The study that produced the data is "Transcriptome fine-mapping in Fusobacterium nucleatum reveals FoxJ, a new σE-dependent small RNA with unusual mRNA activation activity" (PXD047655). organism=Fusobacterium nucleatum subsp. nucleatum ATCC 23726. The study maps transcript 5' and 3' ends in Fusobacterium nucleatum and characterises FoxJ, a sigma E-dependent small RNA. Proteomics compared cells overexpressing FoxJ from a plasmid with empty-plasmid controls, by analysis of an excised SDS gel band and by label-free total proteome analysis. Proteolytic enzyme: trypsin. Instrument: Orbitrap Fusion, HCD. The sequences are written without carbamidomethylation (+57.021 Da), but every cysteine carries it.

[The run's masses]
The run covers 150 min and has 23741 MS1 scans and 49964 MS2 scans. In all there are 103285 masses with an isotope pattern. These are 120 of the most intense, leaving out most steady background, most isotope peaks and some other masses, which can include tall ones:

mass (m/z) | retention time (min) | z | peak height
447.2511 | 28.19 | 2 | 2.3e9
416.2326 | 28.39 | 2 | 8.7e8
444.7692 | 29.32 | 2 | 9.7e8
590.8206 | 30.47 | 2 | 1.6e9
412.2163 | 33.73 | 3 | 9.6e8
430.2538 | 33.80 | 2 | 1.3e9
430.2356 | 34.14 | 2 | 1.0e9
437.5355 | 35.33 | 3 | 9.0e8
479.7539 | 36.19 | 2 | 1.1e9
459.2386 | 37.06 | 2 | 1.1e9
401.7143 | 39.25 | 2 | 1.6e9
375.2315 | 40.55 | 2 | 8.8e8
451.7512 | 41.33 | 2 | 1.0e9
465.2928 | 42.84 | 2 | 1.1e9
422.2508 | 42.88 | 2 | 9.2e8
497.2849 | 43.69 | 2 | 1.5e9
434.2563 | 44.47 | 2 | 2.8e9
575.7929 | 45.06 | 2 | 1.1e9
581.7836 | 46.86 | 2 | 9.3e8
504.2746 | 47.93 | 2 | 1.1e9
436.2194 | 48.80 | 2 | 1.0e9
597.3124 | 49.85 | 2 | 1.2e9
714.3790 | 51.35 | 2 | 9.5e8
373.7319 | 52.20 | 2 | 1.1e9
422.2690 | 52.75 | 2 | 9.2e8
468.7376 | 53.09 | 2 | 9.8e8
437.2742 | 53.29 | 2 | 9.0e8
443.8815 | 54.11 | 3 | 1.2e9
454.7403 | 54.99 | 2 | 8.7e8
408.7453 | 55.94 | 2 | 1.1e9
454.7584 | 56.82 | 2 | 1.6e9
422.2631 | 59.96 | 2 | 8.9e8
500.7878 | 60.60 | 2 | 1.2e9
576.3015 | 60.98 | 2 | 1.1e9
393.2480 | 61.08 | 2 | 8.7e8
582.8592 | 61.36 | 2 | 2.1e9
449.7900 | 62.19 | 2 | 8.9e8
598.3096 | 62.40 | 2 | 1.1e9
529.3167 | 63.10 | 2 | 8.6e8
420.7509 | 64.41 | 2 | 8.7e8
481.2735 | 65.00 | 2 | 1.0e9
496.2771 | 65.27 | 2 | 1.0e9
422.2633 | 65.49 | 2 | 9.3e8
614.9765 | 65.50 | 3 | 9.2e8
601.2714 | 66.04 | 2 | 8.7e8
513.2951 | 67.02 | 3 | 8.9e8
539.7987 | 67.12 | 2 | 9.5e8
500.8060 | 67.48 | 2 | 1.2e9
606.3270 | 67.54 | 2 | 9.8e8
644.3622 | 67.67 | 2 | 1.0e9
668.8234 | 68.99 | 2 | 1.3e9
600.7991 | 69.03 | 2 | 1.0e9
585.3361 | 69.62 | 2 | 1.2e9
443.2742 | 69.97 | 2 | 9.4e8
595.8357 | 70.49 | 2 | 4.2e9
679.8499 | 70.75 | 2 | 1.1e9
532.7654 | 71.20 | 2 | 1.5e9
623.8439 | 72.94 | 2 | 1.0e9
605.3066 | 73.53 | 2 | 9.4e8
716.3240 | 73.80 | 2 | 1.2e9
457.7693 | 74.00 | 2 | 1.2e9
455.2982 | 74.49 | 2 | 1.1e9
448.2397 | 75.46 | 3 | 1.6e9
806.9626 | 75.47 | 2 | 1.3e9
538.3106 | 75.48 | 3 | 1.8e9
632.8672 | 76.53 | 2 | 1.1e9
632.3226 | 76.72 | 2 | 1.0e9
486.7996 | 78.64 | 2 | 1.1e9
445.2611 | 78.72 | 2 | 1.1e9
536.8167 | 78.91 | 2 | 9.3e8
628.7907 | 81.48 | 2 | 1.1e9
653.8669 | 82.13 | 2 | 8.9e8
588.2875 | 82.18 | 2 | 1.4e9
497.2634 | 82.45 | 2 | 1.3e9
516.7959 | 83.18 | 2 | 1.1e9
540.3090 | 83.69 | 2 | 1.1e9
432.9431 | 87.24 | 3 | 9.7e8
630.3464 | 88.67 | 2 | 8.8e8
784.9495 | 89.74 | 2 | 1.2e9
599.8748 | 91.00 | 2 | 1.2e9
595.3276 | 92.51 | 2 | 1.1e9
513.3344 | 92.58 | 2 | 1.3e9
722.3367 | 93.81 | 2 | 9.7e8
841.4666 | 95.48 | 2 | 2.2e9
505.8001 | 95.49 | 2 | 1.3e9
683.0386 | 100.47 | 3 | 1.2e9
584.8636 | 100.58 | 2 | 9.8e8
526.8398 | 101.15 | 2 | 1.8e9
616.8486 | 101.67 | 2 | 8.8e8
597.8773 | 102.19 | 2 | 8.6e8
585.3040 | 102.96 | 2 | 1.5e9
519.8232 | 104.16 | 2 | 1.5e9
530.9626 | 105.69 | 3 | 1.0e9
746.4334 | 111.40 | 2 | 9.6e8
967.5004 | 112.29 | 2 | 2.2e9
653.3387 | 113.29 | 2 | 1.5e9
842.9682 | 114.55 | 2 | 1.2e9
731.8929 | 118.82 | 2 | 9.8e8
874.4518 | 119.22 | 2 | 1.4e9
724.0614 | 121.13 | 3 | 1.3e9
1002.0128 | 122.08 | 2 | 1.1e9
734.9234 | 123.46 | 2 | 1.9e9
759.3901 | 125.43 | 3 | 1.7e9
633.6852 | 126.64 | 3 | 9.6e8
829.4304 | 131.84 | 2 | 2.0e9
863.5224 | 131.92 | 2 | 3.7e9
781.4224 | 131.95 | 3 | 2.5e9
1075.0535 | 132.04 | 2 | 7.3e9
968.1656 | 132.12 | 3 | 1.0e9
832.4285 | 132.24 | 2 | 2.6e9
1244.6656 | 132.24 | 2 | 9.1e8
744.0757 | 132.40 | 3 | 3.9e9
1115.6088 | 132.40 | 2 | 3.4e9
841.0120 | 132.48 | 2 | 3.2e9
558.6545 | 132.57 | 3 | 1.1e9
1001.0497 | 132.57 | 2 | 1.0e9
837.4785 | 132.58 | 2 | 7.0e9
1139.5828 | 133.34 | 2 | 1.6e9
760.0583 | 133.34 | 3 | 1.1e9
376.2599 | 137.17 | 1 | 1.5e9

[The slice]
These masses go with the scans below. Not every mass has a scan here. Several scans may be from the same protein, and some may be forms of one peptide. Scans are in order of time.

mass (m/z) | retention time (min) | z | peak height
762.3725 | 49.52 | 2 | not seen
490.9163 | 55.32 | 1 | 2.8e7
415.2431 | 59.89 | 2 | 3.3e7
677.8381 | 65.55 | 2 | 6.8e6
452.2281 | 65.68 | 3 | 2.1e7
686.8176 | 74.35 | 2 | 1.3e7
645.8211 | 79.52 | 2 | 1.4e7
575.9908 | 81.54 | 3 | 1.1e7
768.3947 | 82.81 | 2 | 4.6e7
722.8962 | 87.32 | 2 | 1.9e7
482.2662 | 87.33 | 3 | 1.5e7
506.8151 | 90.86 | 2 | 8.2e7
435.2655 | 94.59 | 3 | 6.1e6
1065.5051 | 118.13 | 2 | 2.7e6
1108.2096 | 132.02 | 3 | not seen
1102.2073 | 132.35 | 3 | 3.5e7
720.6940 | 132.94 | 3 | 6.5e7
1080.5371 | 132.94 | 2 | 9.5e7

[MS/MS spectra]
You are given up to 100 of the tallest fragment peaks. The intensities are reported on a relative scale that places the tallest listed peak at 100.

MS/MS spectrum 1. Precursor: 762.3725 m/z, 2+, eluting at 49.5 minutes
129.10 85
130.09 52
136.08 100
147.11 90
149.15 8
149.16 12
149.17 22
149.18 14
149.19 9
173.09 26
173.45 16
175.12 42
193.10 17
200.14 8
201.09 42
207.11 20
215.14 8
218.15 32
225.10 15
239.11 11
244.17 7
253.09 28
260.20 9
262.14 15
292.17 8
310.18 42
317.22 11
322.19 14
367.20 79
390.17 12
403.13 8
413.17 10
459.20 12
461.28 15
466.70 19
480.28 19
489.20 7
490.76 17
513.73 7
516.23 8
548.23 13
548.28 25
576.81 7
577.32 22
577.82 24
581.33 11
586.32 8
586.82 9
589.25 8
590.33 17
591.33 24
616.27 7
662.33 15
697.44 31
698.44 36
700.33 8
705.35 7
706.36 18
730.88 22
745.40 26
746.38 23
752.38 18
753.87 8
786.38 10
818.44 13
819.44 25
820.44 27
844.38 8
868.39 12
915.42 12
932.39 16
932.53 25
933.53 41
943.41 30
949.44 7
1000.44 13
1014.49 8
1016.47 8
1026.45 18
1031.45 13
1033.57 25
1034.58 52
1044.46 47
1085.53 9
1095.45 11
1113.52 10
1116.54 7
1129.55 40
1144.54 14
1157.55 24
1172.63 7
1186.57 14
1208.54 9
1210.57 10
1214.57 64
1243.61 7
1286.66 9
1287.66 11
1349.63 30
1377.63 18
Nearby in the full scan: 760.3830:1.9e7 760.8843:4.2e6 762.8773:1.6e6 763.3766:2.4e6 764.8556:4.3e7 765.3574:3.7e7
ID: AELDDRNETIGYK - confident
Ion assignments: 129.10 = y(1)-18 | 130.09 = y(1)-17 | 136.08 = imm. Y | 147.11 = y(1) | 173.09 = a(2) | 201.09 = b(2) | 292.17 = y(2)-18 | 310.18 = y(2) | 367.20 = y(3) | 480.28 = y(4) | 490.76 = y(8)^2 | 513.73 = b(9)-18^2 | 548.28 = y(9)^2 | 581.33 = y(5) | 662.33 = y(11)^2 | 700.33 = b(6) | 753.87 = prec-17^2 | 915.42 = a(8) | 943.41 = b(8) | 1016.47 = a(9) | 1026.45 = b(9)-18 | 1044.46 = b(9) | 1129.55 = a(10) | 1157.55 = b(10) | 1186.57 = a(11) | 1210.57 = y(10) | 1214.57 = b(11) | 1349.63 = a(12) | 1377.63 = b(12)

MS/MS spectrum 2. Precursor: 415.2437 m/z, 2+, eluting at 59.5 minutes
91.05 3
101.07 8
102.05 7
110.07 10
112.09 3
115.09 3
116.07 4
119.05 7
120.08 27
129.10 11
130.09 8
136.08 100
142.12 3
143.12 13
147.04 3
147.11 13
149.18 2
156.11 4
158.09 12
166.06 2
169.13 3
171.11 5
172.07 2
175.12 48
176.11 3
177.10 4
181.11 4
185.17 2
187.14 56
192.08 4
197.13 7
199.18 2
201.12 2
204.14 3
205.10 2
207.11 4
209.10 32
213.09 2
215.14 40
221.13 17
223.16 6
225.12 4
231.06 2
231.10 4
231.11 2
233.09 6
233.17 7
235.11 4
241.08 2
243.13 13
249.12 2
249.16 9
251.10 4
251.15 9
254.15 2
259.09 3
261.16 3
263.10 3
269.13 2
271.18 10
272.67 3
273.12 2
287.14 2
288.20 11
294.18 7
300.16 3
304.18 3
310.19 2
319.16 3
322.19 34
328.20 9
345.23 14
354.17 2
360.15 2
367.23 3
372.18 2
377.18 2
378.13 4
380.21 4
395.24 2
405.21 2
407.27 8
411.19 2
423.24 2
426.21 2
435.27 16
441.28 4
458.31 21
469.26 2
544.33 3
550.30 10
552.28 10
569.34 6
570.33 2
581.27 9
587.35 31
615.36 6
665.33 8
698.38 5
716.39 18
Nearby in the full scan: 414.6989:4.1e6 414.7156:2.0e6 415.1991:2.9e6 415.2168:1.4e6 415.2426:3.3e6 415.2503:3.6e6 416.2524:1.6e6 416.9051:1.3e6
ID: LEELGIR - confident
Ion assignments: 102.05 = imm. E | 112.09 = imm. R-17 | 158.09 = y(1)-17 | 175.12 = y(1) | 215.14 = a(2) | 225.12 = b(2)-18 | 243.13 = b(2) | 271.18 = y(2)-17 | 288.20 = y(2) | 294.18 = y(5)^2 | 300.16 = internal-ELG | 328.20 = y(3)-17 | 345.23 = y(3) | 354.17 = b(3)-18 | 372.18 = b(3) | 441.28 = y(4)-17 | 458.31 = y(4) | 569.34 = y(5)-18 | 570.33 = y(5)-17 | 587.35 = y(5) | 698.38 = y(6)-18 | 716.39 = y(6)
Likely interfering peptide: TLAHLFK (2+), giving 147.11 = y(1) | 407.27 = y(3) | 423.24 = b(4) | 544.33 = y(4) | 615.36 = y(5)

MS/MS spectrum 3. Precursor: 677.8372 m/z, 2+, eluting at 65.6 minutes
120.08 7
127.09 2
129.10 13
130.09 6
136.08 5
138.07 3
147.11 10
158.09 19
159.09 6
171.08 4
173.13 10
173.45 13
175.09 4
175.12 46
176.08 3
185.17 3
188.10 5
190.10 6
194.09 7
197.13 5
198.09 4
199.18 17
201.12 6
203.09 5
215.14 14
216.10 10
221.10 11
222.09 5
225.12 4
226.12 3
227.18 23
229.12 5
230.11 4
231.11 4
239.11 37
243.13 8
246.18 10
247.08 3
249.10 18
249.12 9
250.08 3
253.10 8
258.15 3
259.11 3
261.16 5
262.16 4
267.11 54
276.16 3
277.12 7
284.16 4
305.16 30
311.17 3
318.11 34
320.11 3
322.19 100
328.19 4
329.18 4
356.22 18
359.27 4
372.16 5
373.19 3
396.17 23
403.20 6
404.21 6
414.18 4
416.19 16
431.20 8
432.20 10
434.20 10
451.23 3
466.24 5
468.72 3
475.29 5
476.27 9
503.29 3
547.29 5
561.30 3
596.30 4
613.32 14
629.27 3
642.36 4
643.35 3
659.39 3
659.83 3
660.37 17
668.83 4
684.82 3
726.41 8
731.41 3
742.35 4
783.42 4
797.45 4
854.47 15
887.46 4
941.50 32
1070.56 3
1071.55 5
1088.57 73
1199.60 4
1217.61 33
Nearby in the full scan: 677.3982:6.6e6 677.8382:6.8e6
ID: HEFSGALHGLMR - confident
Ion assignments: 120.08 = imm. F | 158.09 = y(1)-17 | 175.12 = y(1) | 198.09 = internal-SGA-18 | 216.10 = internal-SGA | 239.11 = a(2) | 249.10 = b(2)-18 | 249.12 = internal-EF-28 | 259.11 = internal-EF-18 | 267.11 = b(2) | 277.12 = internal-EF | 322.19 = internal-ALH | 329.18 = internal-SGAL | 396.17 = b(3)-18 | 414.18 = b(3) | 468.72 = b(9)^2 | 476.27 = y(4) | 596.30 = y(5)-17 | 613.32 = y(5) | 629.27 = b(6) | 668.83 = prec-18^2 | 726.41 = y(6) | 742.35 = b(7) | 797.45 = y(7) | 854.47 = y(8) | 941.50 = y(9) | 1070.56 = y(10)-18 | 1071.55 = y(10)-17 | 1088.57 = y(10) | 1199.60 = y(11)-18 | 1217.61 = y(11)

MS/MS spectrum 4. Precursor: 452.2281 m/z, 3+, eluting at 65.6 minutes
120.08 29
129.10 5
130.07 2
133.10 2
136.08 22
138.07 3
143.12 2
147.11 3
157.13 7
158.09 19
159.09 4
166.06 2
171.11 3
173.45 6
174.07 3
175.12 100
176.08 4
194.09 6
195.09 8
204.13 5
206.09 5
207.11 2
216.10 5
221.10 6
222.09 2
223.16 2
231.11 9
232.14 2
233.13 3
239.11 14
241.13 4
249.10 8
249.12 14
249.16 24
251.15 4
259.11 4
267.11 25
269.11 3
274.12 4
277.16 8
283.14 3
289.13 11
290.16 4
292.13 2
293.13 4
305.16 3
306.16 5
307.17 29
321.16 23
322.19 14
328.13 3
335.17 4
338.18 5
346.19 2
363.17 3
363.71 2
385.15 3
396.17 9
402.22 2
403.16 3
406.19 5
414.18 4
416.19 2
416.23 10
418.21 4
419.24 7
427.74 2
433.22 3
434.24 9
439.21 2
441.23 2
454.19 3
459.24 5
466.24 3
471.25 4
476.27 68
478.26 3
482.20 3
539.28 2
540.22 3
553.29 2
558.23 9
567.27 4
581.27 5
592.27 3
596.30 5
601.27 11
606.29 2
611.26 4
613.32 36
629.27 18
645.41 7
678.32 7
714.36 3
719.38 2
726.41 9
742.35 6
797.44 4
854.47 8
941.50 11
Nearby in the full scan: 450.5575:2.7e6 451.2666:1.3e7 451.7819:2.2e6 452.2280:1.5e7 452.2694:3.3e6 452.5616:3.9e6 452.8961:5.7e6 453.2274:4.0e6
Same neutral mass as scan 3, in a different charge state and at about the same time. The peaks in common include scan 3's b(7), y(1), y(4), y(5), y(6), y(7), y(8) and y(9).
ID: HEFSGALHGLMR - confident
Ion assignments: 120.08 = imm. F | 143.12 = internal-GL-28 | 158.09 = y(1)-17 | 171.11 = internal-GL | 175.12 = y(1) | 195.09 = internal-HG | 216.10 = internal-SGA | 223.16 = internal-LH-28 | 239.11 = a(2) | 249.10 = b(2)-18 | 251.15 = internal-LH | 267.11 = b(2) | 274.12 = internal-FSG-18 | 289.13 = y(2)-17 | 292.13 = internal-FSG | 306.16 = y(2) | 307.17 = y(5)^2 | 322.19 = internal-ALH | 363.17 = internal-FSGA | 363.71 = y(6)^2 | 396.17 = b(3)-18 | 402.22 = y(3)-17 | 414.18 = b(3) | 419.24 = y(3) | 427.74 = y(8)^2 | 439.21 = internal-HGLM | 459.24 = y(4)-17 | 471.25 = y(9)^2 | 476.27 = y(4) | 540.22 = b(5)-18 | 558.23 = b(5) | 596.30 = y(5)-17 | 601.27 = a(6) | 611.26 = b(6)-18 | 613.32 = y(5) | 629.27 = b(6) | 714.36 = a(7) | 726.41 = y(6) | 742.35 = b(7) | 797.44 = y(7) | 854.47 = y(8) | 941.50 = y(9)
Likely interfering peptide: HMQGLLPYGEGR (3+), giving 232.14 = y(2) | 269.11 = b(2) | 418.21 = y(4) | 454.19 = b(4) | 567.27 = b(5) | 581.27 = y(5) | 678.32 = y(6)

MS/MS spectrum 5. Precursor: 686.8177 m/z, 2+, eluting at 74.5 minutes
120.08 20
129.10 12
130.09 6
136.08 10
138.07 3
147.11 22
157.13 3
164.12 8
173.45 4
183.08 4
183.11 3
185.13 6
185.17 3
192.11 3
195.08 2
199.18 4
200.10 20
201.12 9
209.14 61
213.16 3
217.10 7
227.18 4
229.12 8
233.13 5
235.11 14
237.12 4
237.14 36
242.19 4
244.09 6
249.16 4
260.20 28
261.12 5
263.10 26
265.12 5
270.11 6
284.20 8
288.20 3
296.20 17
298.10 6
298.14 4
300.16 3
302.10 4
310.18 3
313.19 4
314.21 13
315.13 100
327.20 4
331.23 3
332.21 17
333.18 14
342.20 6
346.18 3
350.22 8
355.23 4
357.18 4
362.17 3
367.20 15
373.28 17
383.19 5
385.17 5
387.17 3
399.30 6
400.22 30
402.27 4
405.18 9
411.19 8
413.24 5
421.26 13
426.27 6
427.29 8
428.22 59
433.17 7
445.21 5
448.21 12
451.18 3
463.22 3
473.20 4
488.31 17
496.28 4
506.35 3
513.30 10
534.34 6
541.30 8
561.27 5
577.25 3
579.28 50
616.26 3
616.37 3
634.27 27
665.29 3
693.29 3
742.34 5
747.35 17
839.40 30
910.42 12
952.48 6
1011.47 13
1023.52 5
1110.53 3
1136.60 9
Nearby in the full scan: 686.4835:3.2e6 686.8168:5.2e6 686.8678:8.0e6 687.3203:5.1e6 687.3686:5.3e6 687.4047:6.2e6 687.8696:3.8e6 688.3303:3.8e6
ID: FDVTYIGEDGEK - confident
Ion assignments: 120.08 = imm. F | 129.10 = y(1)-18 | 130.09 = y(1)-17 | 136.08 = imm. Y | 147.11 = y(1) | 235.11 = a(2) | 263.10 = b(2) | 333.18 = y(3) | 362.17 = b(3) | 445.21 = b(4)-18 | 448.21 = y(4) | 463.22 = b(4) | 577.25 = y(5) | 616.26 = y(6)-18 | 634.27 = y(6) | 747.35 = y(7) | 910.42 = y(8) | 1011.47 = y(9) | 1110.53 = y(10)
Likely interfering peptide: HVIALPYPDGYK (2+), giving 237.14 = b(2) | 310.18 = y(2) | 350.22 = b(3) | 367.20 = y(3) | 421.26 = b(4) | 534.34 = b(5) | 579.28 = y(5) | 742.34 = y(6) | 839.40 = y(7) | 952.48 = y(8) | 1023.52 = y(9) | 1136.60 = y(10)

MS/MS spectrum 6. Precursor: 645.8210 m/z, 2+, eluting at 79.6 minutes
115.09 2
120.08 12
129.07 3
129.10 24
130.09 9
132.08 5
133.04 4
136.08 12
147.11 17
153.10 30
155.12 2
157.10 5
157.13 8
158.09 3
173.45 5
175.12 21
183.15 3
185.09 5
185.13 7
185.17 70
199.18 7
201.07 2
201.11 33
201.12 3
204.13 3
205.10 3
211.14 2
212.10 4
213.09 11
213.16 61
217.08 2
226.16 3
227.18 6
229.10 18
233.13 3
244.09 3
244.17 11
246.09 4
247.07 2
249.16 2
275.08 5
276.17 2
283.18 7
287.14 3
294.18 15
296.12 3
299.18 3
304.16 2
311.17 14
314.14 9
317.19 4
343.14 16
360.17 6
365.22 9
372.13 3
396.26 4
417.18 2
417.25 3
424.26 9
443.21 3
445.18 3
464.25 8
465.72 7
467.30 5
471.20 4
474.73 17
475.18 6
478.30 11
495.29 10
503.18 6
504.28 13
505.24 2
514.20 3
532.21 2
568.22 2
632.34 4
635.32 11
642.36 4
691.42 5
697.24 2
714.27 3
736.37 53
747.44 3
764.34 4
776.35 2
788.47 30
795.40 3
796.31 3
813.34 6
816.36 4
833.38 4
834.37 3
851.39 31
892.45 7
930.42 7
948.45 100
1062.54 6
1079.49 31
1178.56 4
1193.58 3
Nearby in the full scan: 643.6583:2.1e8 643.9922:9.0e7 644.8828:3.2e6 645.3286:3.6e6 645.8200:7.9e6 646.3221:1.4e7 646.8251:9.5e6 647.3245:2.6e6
ID: PMNCPGGVLAFK - confident
Ion assignments: 120.08 = imm. F | 129.10 = y(1)-18 | 130.09 = y(1)-17 | 133.04 = imm. C(cam) | 147.11 = y(1) | 201.11 = a(2) | 212.10 = internal-PGG | 229.10 = b(2) | 276.17 = y(2)-18 | 294.18 = y(2) | 311.17 = internal-PGGV | 343.14 = b(3) | 365.22 = y(3) | 372.13 = internal-NCP | 424.26 = internal-PGGVL | 475.18 = a(4) | 478.30 = y(4) | 495.29 = internal-PGGVLA | 503.18 = b(4) | 691.42 = y(7) | 697.24 = b(7)-17 | 714.27 = b(7) | 788.47 = y(8) | 796.31 = b(8)-17 | 813.34 = b(8) | 1062.54 = y(10) | 1193.58 = y(11)

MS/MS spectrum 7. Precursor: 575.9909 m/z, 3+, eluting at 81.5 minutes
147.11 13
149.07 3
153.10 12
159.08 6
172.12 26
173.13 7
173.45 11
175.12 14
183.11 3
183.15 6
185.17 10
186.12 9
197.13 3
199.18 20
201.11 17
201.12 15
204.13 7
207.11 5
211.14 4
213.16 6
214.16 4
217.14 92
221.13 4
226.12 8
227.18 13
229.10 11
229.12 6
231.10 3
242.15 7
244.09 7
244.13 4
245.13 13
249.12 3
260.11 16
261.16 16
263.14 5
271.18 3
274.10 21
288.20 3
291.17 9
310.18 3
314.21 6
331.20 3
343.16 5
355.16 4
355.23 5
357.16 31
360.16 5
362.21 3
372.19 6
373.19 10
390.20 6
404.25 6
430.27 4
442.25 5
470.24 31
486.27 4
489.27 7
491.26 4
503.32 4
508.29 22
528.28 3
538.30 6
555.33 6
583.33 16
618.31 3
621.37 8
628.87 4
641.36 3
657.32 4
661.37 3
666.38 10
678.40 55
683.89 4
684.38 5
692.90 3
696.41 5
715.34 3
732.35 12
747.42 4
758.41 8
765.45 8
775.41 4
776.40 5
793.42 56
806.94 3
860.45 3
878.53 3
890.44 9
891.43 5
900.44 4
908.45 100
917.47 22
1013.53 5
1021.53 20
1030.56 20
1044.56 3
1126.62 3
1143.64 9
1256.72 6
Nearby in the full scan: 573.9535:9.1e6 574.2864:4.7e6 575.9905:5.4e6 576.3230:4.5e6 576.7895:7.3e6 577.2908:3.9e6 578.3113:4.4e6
ID: IPMQLIIGKNEVENK - confident
Ion assignments: 147.11 = y(1) | 183.15 = a(2) | 211.14 = b(2) | 244.13 = y(2)-17 | 261.16 = y(2) | 343.16 = internal-NEV | 355.23 = internal-QLI | 357.16 = internal-PMQ | 372.19 = y(3)-18 | 373.19 = internal-MQL | 390.20 = y(3) | 442.25 = a(4) | 470.24 = b(4) | 486.27 = internal-MQLI | 489.27 = y(4) | 538.30 = y(14)^3 | 555.33 = a(5) | 583.33 = b(5) | 618.31 = y(5) | 628.87 = y(11)^2 | 683.89 = y(12)-18^2 | 684.38 = y(12)-17^2 | 692.90 = y(12)^2 | 696.41 = b(6) | 732.35 = y(6) | 758.41 = y(13)^2 | 806.94 = y(14)^2 | 860.45 = y(7) | 900.44 = y(8)-17 | 917.47 = y(8) | 1013.53 = y(9)-17 | 1030.56 = y(9) | 1126.62 = y(10)-17 | 1143.64 = y(10) | 1256.72 = y(11)
Likely interfering peptide: MLDDGIGYLR (2+), giving 175.12 = y(1) | 245.13 = b(2) | 288.20 = y(2) | 360.16 = b(3) | 508.29 = y(4) | 621.37 = y(5) | 678.40 = y(6) | 793.42 = y(7) | 908.45 = y(8) | 1021.53 = y(9)

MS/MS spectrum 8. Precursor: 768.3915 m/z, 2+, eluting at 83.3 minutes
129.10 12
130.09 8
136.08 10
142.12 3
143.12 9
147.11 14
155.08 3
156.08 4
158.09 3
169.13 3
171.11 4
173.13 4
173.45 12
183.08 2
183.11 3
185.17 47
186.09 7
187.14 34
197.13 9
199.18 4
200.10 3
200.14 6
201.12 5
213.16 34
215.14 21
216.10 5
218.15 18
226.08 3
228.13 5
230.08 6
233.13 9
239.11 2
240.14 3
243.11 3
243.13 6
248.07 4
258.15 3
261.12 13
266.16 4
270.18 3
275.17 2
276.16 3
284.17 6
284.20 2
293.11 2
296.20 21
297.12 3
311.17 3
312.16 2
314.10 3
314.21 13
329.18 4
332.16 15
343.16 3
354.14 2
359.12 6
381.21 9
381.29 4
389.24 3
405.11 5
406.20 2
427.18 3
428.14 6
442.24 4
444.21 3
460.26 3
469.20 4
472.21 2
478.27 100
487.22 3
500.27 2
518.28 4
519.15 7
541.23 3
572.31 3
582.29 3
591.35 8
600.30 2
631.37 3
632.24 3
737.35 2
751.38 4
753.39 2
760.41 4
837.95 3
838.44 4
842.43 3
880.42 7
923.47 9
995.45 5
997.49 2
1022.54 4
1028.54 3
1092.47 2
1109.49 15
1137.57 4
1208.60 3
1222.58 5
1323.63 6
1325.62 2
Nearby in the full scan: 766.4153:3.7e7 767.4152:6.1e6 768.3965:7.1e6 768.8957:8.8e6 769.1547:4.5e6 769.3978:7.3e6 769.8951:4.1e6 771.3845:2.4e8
ID: VLTLNDECIPYAK - confident
Ion assignments: 129.10 = y(1)-18 | 130.09 = y(1)-17 | 136.08 = imm. Y | 147.11 = y(1) | 185.17 = a(2) | 187.14 = internal-LT-28 | 197.13 = internal-LT-18 | 200.14 = y(2)-18 | 201.12 = y(2)-17 | 213.16 = b(2) | 215.14 = internal-LT | 218.15 = y(2) | 228.13 = internal-LN | 230.08 = internal-ND | 233.13 = internal-PY-28 | 261.12 = internal-PY | 296.20 = b(3)-18 | 311.17 = internal-TLN-18 | 314.21 = b(3) | 329.18 = internal-TLN | 332.16 = internal-PYA | 343.16 = internal-LND | 359.12 = internal-NDE | 381.21 = y(3) | 405.11 = internal-DEC | 444.21 = internal-TLND | 460.26 = y(4)-18 | 472.21 = internal-LNDE | 478.27 = y(4) | 519.15 = internal-NDEC | 591.35 = y(5) | 751.38 = y(6) | 880.42 = y(7) | 995.45 = y(8) | 1092.47 = y(9)-17 | 1109.49 = y(9) | 1137.57 = b(10)-18 | 1222.58 = y(10) | 1323.63 = y(11)

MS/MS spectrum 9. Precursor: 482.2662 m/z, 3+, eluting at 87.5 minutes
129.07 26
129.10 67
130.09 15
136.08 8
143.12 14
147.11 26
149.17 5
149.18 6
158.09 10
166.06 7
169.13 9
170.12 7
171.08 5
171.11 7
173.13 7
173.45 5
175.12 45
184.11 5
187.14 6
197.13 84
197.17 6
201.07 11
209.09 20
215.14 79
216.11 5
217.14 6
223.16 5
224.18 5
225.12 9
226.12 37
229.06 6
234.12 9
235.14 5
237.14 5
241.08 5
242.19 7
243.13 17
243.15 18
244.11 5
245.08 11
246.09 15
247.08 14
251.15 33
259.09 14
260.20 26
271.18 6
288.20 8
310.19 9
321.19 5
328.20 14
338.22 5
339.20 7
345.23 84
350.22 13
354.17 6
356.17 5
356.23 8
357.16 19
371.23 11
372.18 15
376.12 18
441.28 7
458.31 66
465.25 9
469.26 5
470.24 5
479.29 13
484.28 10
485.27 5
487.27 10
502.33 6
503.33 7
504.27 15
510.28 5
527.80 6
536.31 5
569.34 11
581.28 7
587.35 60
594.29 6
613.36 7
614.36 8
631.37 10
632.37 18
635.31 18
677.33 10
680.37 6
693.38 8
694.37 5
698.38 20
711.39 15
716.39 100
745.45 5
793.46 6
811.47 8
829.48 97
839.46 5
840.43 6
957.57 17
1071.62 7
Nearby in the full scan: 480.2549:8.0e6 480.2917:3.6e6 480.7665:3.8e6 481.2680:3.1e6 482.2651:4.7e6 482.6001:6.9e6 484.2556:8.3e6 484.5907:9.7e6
Relative to scan 2, this peptide measures about 615.30 Da heavier. Recurring here: that scan's y(1), y(2), y(3), y(4), y(5) and y(6).
ID: EIMNKLEELGIR - confident
Ion assignments: 143.12 = internal-LG-28 | 158.09 = y(1)-17 | 171.11 = internal-LG | 175.12 = y(1) | 215.14 = a(2) | 225.12 = b(2)-18 | 241.08 = internal-EE-18 | 242.19 = internal-KL | 243.13 = b(2) | 243.15 = internal-NK | 246.09 = internal-MN | 259.09 = internal-EE | 271.18 = y(2)-17 | 288.20 = y(2) | 328.20 = y(3)-17 | 345.23 = y(3) | 354.17 = internal-LEE-18 | 356.17 = b(3)-18 | 356.23 = internal-NKL | 371.23 = internal-KLE | 372.18 = internal-LEE | 441.28 = y(4)-17 | 458.31 = y(4) | 479.29 = y(8)^2 | 485.27 = internal-NKLE | 487.27 = internal-IMNK | 527.80 = y(9)-17^2 | 536.31 = y(9)^2 | 569.34 = y(5)-18 | 587.35 = y(5) | 698.38 = y(6)-18 | 711.39 = b(6)-18 | 716.39 = y(6) | 811.47 = y(7)-18 | 829.48 = y(7) | 840.43 = b(7)-18 | 957.57 = y(8) | 1071.62 = y(9)
Likely interfering peptide: LHVDETLMDELK (3+), giving 147.11 = y(1) | 251.15 = b(2) | 260.20 = y(2) | 350.22 = b(3) | 465.25 = b(4) | 504.27 = y(4) | 594.29 = b(5) | 635.31 = y(5)

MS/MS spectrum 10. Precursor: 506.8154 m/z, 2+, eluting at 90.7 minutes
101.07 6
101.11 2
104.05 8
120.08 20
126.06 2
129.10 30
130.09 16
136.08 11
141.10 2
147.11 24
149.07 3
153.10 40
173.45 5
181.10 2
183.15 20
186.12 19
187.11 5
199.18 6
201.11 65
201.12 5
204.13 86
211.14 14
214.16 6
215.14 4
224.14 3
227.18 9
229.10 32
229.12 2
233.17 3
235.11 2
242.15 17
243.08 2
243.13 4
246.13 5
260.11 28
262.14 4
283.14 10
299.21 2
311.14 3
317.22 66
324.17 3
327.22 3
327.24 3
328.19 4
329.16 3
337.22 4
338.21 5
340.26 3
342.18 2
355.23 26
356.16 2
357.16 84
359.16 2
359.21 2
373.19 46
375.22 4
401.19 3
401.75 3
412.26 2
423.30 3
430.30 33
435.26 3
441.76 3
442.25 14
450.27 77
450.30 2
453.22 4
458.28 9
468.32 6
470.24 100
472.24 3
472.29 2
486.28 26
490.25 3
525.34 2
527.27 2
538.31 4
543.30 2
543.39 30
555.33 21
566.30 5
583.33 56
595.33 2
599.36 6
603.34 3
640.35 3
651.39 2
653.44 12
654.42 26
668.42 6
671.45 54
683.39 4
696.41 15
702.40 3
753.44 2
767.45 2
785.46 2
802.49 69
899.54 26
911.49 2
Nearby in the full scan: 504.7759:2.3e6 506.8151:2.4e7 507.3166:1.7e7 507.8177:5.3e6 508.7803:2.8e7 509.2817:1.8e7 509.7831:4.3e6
Against scan 7, this peptide measures about 713.33 Da lighter. Recurring here: that scan's b(2), b(4), b(5), b(6) and y(1). Moved by the same mass, divided by the ion's charge: scan 7's y(8) to 204.13 (y(2) here), y(9) to 317.22 (y(3) here), y(10) to 430.30 (y(4) here), y(11) to 543.39 (y(5) here), y(13)^2 to 401.75 (y(7)^2 here).
ID: IPMQLIIGK - confident
Ion assignments: 101.07 = imm. Q | 101.11 = imm. K | 104.05 = imm. M | 129.10 = y(1)-18 | 130.09 = y(1)-17 | 147.11 = y(1) | 183.15 = a(2) | 186.12 = y(2)-18 | 187.11 = y(2)-17 | 199.18 = internal-LI-28 | 201.11 = internal-PM-28 | 204.13 = y(2) | 211.14 = b(2) | 214.16 = internal-QL-28 | 227.18 = internal-LI | 229.10 = internal-PM | 242.15 = internal-QL | 260.11 = internal-MQ | 299.21 = y(3)-18 | 317.22 = y(3) | 324.17 = b(3)-18 | 340.26 = internal-LII | 342.18 = b(3) | 355.23 = internal-QLI | 357.16 = internal-PMQ | 373.19 = internal-MQL | 401.75 = y(7)^2 | 430.30 = y(4) | 441.76 = y(8)-17^2 | 442.25 = a(4) | 450.27 = y(8)^2 | 453.22 = b(4)-17 | 468.32 = internal-QLII | 470.24 = b(4) | 486.28 = internal-MQLI | 543.39 = y(5) | 555.33 = a(5) | 566.30 = b(5)-17 | 583.33 = b(5) | 654.42 = y(6)-17 | 668.42 = a(6) | 671.45 = y(6) | 696.41 = b(6) | 785.46 = y(7)-17 | 802.49 = y(7) | 899.54 = y(8)

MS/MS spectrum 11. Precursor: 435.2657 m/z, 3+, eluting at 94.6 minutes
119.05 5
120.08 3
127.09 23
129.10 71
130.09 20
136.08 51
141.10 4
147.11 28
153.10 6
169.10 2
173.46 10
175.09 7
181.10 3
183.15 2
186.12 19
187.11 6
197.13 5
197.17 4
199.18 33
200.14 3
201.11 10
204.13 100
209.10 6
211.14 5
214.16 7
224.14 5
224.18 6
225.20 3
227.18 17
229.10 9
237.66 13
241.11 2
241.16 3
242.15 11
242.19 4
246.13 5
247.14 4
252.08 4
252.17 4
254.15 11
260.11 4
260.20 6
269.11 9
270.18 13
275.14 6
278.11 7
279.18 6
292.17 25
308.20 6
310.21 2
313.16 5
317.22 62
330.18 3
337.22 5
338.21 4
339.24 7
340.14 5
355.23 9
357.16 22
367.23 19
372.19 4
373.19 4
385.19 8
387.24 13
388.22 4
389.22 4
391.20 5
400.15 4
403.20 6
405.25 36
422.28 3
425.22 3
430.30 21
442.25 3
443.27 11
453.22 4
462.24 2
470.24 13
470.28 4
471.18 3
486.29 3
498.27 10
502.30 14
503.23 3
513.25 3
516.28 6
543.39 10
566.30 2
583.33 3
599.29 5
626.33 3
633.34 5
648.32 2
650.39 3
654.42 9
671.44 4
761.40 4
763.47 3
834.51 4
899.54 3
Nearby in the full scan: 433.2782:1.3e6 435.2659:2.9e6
Compared with scan 10, the neutral mass is about 291.16 Da heavier. Shared peaks include scan 10's y(1), y(2), y(3), y(4), y(5), y(6) and y(8). Shifted by that mass: that scan's b(2) to 502.30 (b(4) here), b(3) to 633.34 (b(5) here), b(4) to 761.40 (b(6) here).
ID: YKIPMQLIIGK - confident
Ion assignments: 129.10 = y(1)-18 | 130.09 = y(1)-17 | 136.08 = imm. Y | 147.11 = y(1) | 183.15 = internal-IP-28 | 186.12 = y(2)-18 | 187.11 = y(2)-17 | 199.18 = internal-LI-28 | 201.11 = internal-PM-28 | 204.13 = y(2) | 211.14 = internal-IP | 214.16 = internal-QL-28 | 227.18 = internal-LI | 229.10 = internal-PM | 242.15 = internal-QL | 242.19 = internal-KI | 260.11 = internal-MQ | 275.14 = b(2)-17 | 292.17 = b(2) | 317.22 = y(3) | 339.24 = internal-KIP | 355.23 = internal-QLI | 357.16 = internal-PMQ | 373.19 = internal-MQL | 387.24 = b(3)-18 | 388.22 = b(3)-17 | 405.25 = b(3) | 430.30 = y(4) | 470.24 = internal-IPMQ | 470.28 = internal-KIPM | 502.30 = b(4) | 543.39 = y(5) | 583.33 = internal-PMQLI | 633.34 = b(5) | 654.42 = y(6)-17 | 671.44 = y(6) | 761.40 = b(6) | 899.54 = y(8)

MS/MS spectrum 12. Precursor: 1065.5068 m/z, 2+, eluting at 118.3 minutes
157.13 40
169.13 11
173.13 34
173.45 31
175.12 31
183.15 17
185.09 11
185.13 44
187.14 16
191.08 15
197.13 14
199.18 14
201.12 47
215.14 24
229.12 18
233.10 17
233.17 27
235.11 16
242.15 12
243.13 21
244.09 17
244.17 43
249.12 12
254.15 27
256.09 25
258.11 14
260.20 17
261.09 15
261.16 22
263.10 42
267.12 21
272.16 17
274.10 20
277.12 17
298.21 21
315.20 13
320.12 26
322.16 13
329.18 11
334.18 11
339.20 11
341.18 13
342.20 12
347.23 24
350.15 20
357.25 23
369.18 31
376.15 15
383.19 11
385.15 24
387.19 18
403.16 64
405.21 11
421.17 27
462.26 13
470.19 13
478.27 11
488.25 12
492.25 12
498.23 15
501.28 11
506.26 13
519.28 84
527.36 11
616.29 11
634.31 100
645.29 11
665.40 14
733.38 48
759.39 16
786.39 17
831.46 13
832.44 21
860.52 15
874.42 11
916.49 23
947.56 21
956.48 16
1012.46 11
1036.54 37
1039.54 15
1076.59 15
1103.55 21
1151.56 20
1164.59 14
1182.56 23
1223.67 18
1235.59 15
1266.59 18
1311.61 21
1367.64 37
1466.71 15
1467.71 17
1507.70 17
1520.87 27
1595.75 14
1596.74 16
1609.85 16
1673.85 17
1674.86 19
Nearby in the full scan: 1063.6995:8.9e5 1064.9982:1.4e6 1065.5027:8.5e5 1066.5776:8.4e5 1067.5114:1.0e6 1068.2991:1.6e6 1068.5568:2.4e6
ID: unassigned

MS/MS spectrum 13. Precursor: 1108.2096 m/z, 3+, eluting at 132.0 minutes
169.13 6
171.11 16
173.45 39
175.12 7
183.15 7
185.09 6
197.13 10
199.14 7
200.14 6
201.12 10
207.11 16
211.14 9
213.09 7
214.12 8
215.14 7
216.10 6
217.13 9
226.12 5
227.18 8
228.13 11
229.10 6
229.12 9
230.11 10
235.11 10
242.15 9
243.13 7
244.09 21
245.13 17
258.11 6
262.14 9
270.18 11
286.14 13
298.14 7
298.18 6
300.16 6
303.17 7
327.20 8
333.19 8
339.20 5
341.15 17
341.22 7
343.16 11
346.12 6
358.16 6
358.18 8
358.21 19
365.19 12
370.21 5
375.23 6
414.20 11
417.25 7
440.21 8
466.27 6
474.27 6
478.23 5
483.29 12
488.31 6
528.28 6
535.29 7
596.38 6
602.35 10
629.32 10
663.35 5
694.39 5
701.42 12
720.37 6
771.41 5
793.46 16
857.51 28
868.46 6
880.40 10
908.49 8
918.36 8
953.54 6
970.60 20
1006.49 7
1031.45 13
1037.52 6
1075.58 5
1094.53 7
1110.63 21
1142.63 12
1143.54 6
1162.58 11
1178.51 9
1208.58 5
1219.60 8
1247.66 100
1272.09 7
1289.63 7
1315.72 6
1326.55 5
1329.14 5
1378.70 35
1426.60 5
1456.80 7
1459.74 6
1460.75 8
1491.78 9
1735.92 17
ID: SFTQDDSHIFM[+15.9949]TPDQVQDEIIGVVNLIDK via the M+2 peak - probable; else SFTQDDSHIFM[+15.9949]TPDQVQ[+0.9840]DEIIGVVNLIDK via the M+1 peak - unlikely
The extra dalton could be deamidation or an isotope peak.
Ion assignments under the best match: 207.11 = a(2) | 235.11 = b(2) | 262.14 = y(2) | 375.23 = y(3) | 488.31 = y(4) | 602.35 = y(5) | 701.42 = y(6) | 857.51 = y(8) | 918.36 = b(8) | 970.60 = y(9) | 1031.45 = b(9) | 1178.51 = b(10) | 1426.60 = b(12)

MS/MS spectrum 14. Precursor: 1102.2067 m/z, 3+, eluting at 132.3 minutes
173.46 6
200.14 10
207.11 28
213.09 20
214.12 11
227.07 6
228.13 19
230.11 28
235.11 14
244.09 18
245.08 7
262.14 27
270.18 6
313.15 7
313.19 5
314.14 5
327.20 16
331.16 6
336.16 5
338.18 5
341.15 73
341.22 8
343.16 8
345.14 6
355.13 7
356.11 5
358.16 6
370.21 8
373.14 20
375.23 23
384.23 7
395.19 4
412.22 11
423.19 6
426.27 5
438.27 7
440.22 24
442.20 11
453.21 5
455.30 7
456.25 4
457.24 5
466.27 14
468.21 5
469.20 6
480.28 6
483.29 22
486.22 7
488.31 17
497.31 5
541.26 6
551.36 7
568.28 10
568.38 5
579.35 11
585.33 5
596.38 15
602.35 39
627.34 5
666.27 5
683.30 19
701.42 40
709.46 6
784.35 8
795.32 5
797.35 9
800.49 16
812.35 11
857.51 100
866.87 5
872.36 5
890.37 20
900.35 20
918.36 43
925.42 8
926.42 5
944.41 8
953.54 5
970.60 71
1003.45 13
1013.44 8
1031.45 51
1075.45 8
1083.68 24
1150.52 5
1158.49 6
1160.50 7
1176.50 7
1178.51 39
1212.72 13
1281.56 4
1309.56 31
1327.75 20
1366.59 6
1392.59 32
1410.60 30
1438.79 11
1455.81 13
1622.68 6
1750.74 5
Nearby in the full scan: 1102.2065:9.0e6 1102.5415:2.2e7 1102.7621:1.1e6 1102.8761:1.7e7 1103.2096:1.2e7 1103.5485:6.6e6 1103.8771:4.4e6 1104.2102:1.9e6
ID: SFTQDDSHIFMTPDQVQDEIIGVVNLIDK - confident
Ion assignments: 200.14 = internal-QV-28 | 207.11 = a(2) | 213.09 = internal-PD | 214.12 = internal-VN | 227.07 = internal-DE-18 | 228.13 = internal-QV | 230.11 = internal-TQ | 235.11 = b(2) | 244.09 = internal-QD | 245.08 = internal-DE | 262.14 = y(2) | 270.18 = internal-IGV | 313.19 = internal-VVN | 314.14 = internal-TPD | 327.20 = internal-VNL | 336.16 = b(3) | 338.18 = internal-SHI | 341.15 = internal-PDQ | 341.22 = internal-NLI | 343.16 = internal-DQV | 345.14 = internal-TQD | 355.13 = internal-QDE-18 | 358.16 = internal-DEI | 370.21 = internal-GVVN | 373.14 = internal-QDE | 375.23 = y(3) | 426.27 = internal-VVNL | 440.22 = internal-PDQV | 442.20 = internal-TPDQ | 453.21 = internal-DSHI | 456.25 = internal-NLID | 486.22 = internal-QDEI | 488.31 = y(4) | 568.28 = internal-PDQVQ | 585.33 = y(5)-17 | 602.35 = y(5) | 683.30 = internal-PDQVQD | 701.42 = y(6) | 800.49 = y(7) | 857.51 = y(8) | 866.87 = b(15)-18^2 | 890.37 = a(8) | 900.35 = b(8)-18 | 918.36 = b(8) | 970.60 = y(9) | 1003.45 = a(9) | 1013.44 = b(9)-18 | 1031.45 = b(9) | 1083.68 = y(10) | 1150.52 = a(10) | 1160.50 = b(10)-18 | 1178.51 = b(10) | 1212.72 = y(11) | 1281.56 = a(11) | 1309.56 = b(11) | 1327.75 = y(12) | 1392.59 = b(12)-18 | 1410.60 = b(12) | 1438.79 = y(13)-17 | 1455.81 = y(13) | 1622.68 = b(14) | 1750.74 = b(15)

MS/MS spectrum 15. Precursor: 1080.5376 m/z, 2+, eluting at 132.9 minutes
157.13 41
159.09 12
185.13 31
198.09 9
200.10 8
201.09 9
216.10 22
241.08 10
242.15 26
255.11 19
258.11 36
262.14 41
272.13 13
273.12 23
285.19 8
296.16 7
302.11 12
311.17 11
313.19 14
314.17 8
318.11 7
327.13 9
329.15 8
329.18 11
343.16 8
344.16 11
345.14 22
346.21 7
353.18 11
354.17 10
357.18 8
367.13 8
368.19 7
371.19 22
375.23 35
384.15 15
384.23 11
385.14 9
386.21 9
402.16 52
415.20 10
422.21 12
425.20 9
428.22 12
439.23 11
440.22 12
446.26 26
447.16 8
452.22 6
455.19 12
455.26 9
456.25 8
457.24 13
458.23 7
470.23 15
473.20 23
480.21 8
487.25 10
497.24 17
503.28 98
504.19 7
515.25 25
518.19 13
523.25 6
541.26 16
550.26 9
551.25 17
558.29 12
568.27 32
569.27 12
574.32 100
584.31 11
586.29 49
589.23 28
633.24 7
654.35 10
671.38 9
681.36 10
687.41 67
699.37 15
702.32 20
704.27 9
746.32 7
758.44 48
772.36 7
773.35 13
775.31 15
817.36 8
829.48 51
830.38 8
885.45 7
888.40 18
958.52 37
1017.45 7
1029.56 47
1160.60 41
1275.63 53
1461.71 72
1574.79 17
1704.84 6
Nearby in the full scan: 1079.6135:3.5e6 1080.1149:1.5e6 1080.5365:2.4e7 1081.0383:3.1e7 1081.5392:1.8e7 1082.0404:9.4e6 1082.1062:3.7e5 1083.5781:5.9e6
ID: AIGSQEIWDMAEAALAGALDK - confident
Ion assignments: 157.13 = a(2) | 159.09 = imm. W | 185.13 = b(2) | 198.09 = internal-SQ-18 | 200.10 = internal-AGA | 201.09 = internal-AE | 216.10 = internal-SQ | 242.15 = b(3) | 255.11 = internal-GSQ-18 | 258.11 = internal-QE | 262.14 = y(2) | 272.13 = internal-AEA | 273.12 = internal-GSQ | 302.11 = internal-WD | 311.17 = b(4)-18 | 313.19 = internal-ALAG | 318.11 = internal-DMA | 327.13 = internal-SQE-18 | 329.18 = b(4) | 343.16 = internal-AEAA | 345.14 = internal-SQE | 353.18 = internal-QEI-18 | 357.18 = internal-GALD | 371.19 = internal-QEI | 375.23 = y(3) | 386.21 = internal-IGSQ | 402.16 = internal-GSQE | 415.20 = internal-IWD | 439.23 = b(5)-18 | 440.22 = b(5)-17 | 446.26 = y(4) | 447.16 = internal-DMAE | 457.24 = b(5) | 458.23 = internal-SQEI | 503.28 = y(5) | 504.19 = internal-WDMA | 558.29 = a(6) | 568.27 = b(6)-18 | 574.32 = y(6) | 586.29 = b(6) | 671.38 = a(7) | 681.36 = b(7)-18 | 687.41 = y(7) | 699.37 = b(7) | 758.44 = y(8) | 829.48 = y(9) | 885.45 = b(8) | 958.52 = y(10) | 1029.56 = y(11) | 1160.60 = y(12) | 1275.63 = y(13) | 1461.71 = y(14) | 1574.79 = y(15)

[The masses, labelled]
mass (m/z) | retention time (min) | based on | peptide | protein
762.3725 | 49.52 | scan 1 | AELDDRNETIGYK | thrS
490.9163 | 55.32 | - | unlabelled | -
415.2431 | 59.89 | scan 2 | LEELGIR | thrS
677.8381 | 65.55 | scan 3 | HEFSGALHGLMR | thrS
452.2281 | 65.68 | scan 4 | HEFSGALHGLMR | thrS
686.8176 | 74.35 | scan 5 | FDVTYIGEDGEK | thrS
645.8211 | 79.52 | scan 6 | PMNCPGGVLAFK | thrS
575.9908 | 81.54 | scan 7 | IPMQLIIGKNEVENK | thrS
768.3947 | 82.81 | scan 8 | VLTLNDECIPYAK | thrS
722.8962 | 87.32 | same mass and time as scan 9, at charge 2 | EIMNKLEELGIR | thrS
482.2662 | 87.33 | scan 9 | EIMNKLEELGIR | thrS
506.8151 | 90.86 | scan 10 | IPMQLIIGK | thrS
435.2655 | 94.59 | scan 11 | YKIPMQLIIGK | thrS
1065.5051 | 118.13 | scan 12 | unlabelled | -
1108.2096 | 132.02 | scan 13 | SFTQDDSHIFM[+15.9949]TPDQVQDEIIGVVNLIDK via the M+2 peak | thrS
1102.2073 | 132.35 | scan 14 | SFTQDDSHIFMTPDQVQDEIIGVVNLIDK | thrS
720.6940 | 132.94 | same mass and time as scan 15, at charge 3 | AIGSQEIWDMAEAALAGALDK | thrS
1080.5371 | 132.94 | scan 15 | AIGSQEIWDMAEAALAGALDK | thrS

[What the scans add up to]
- Scans 1, 2, 3, 4, 5, 6, 7, 8, 9, 10, 11, 13, 14 and 15: 12 peptides of Threonine--tRNA ligase (thrS, Q8RFS6). These scans cover residues 312-323, 345-356, 359-387, 408-428, 474-485, 525-562 and 570-586 of its 620 residues.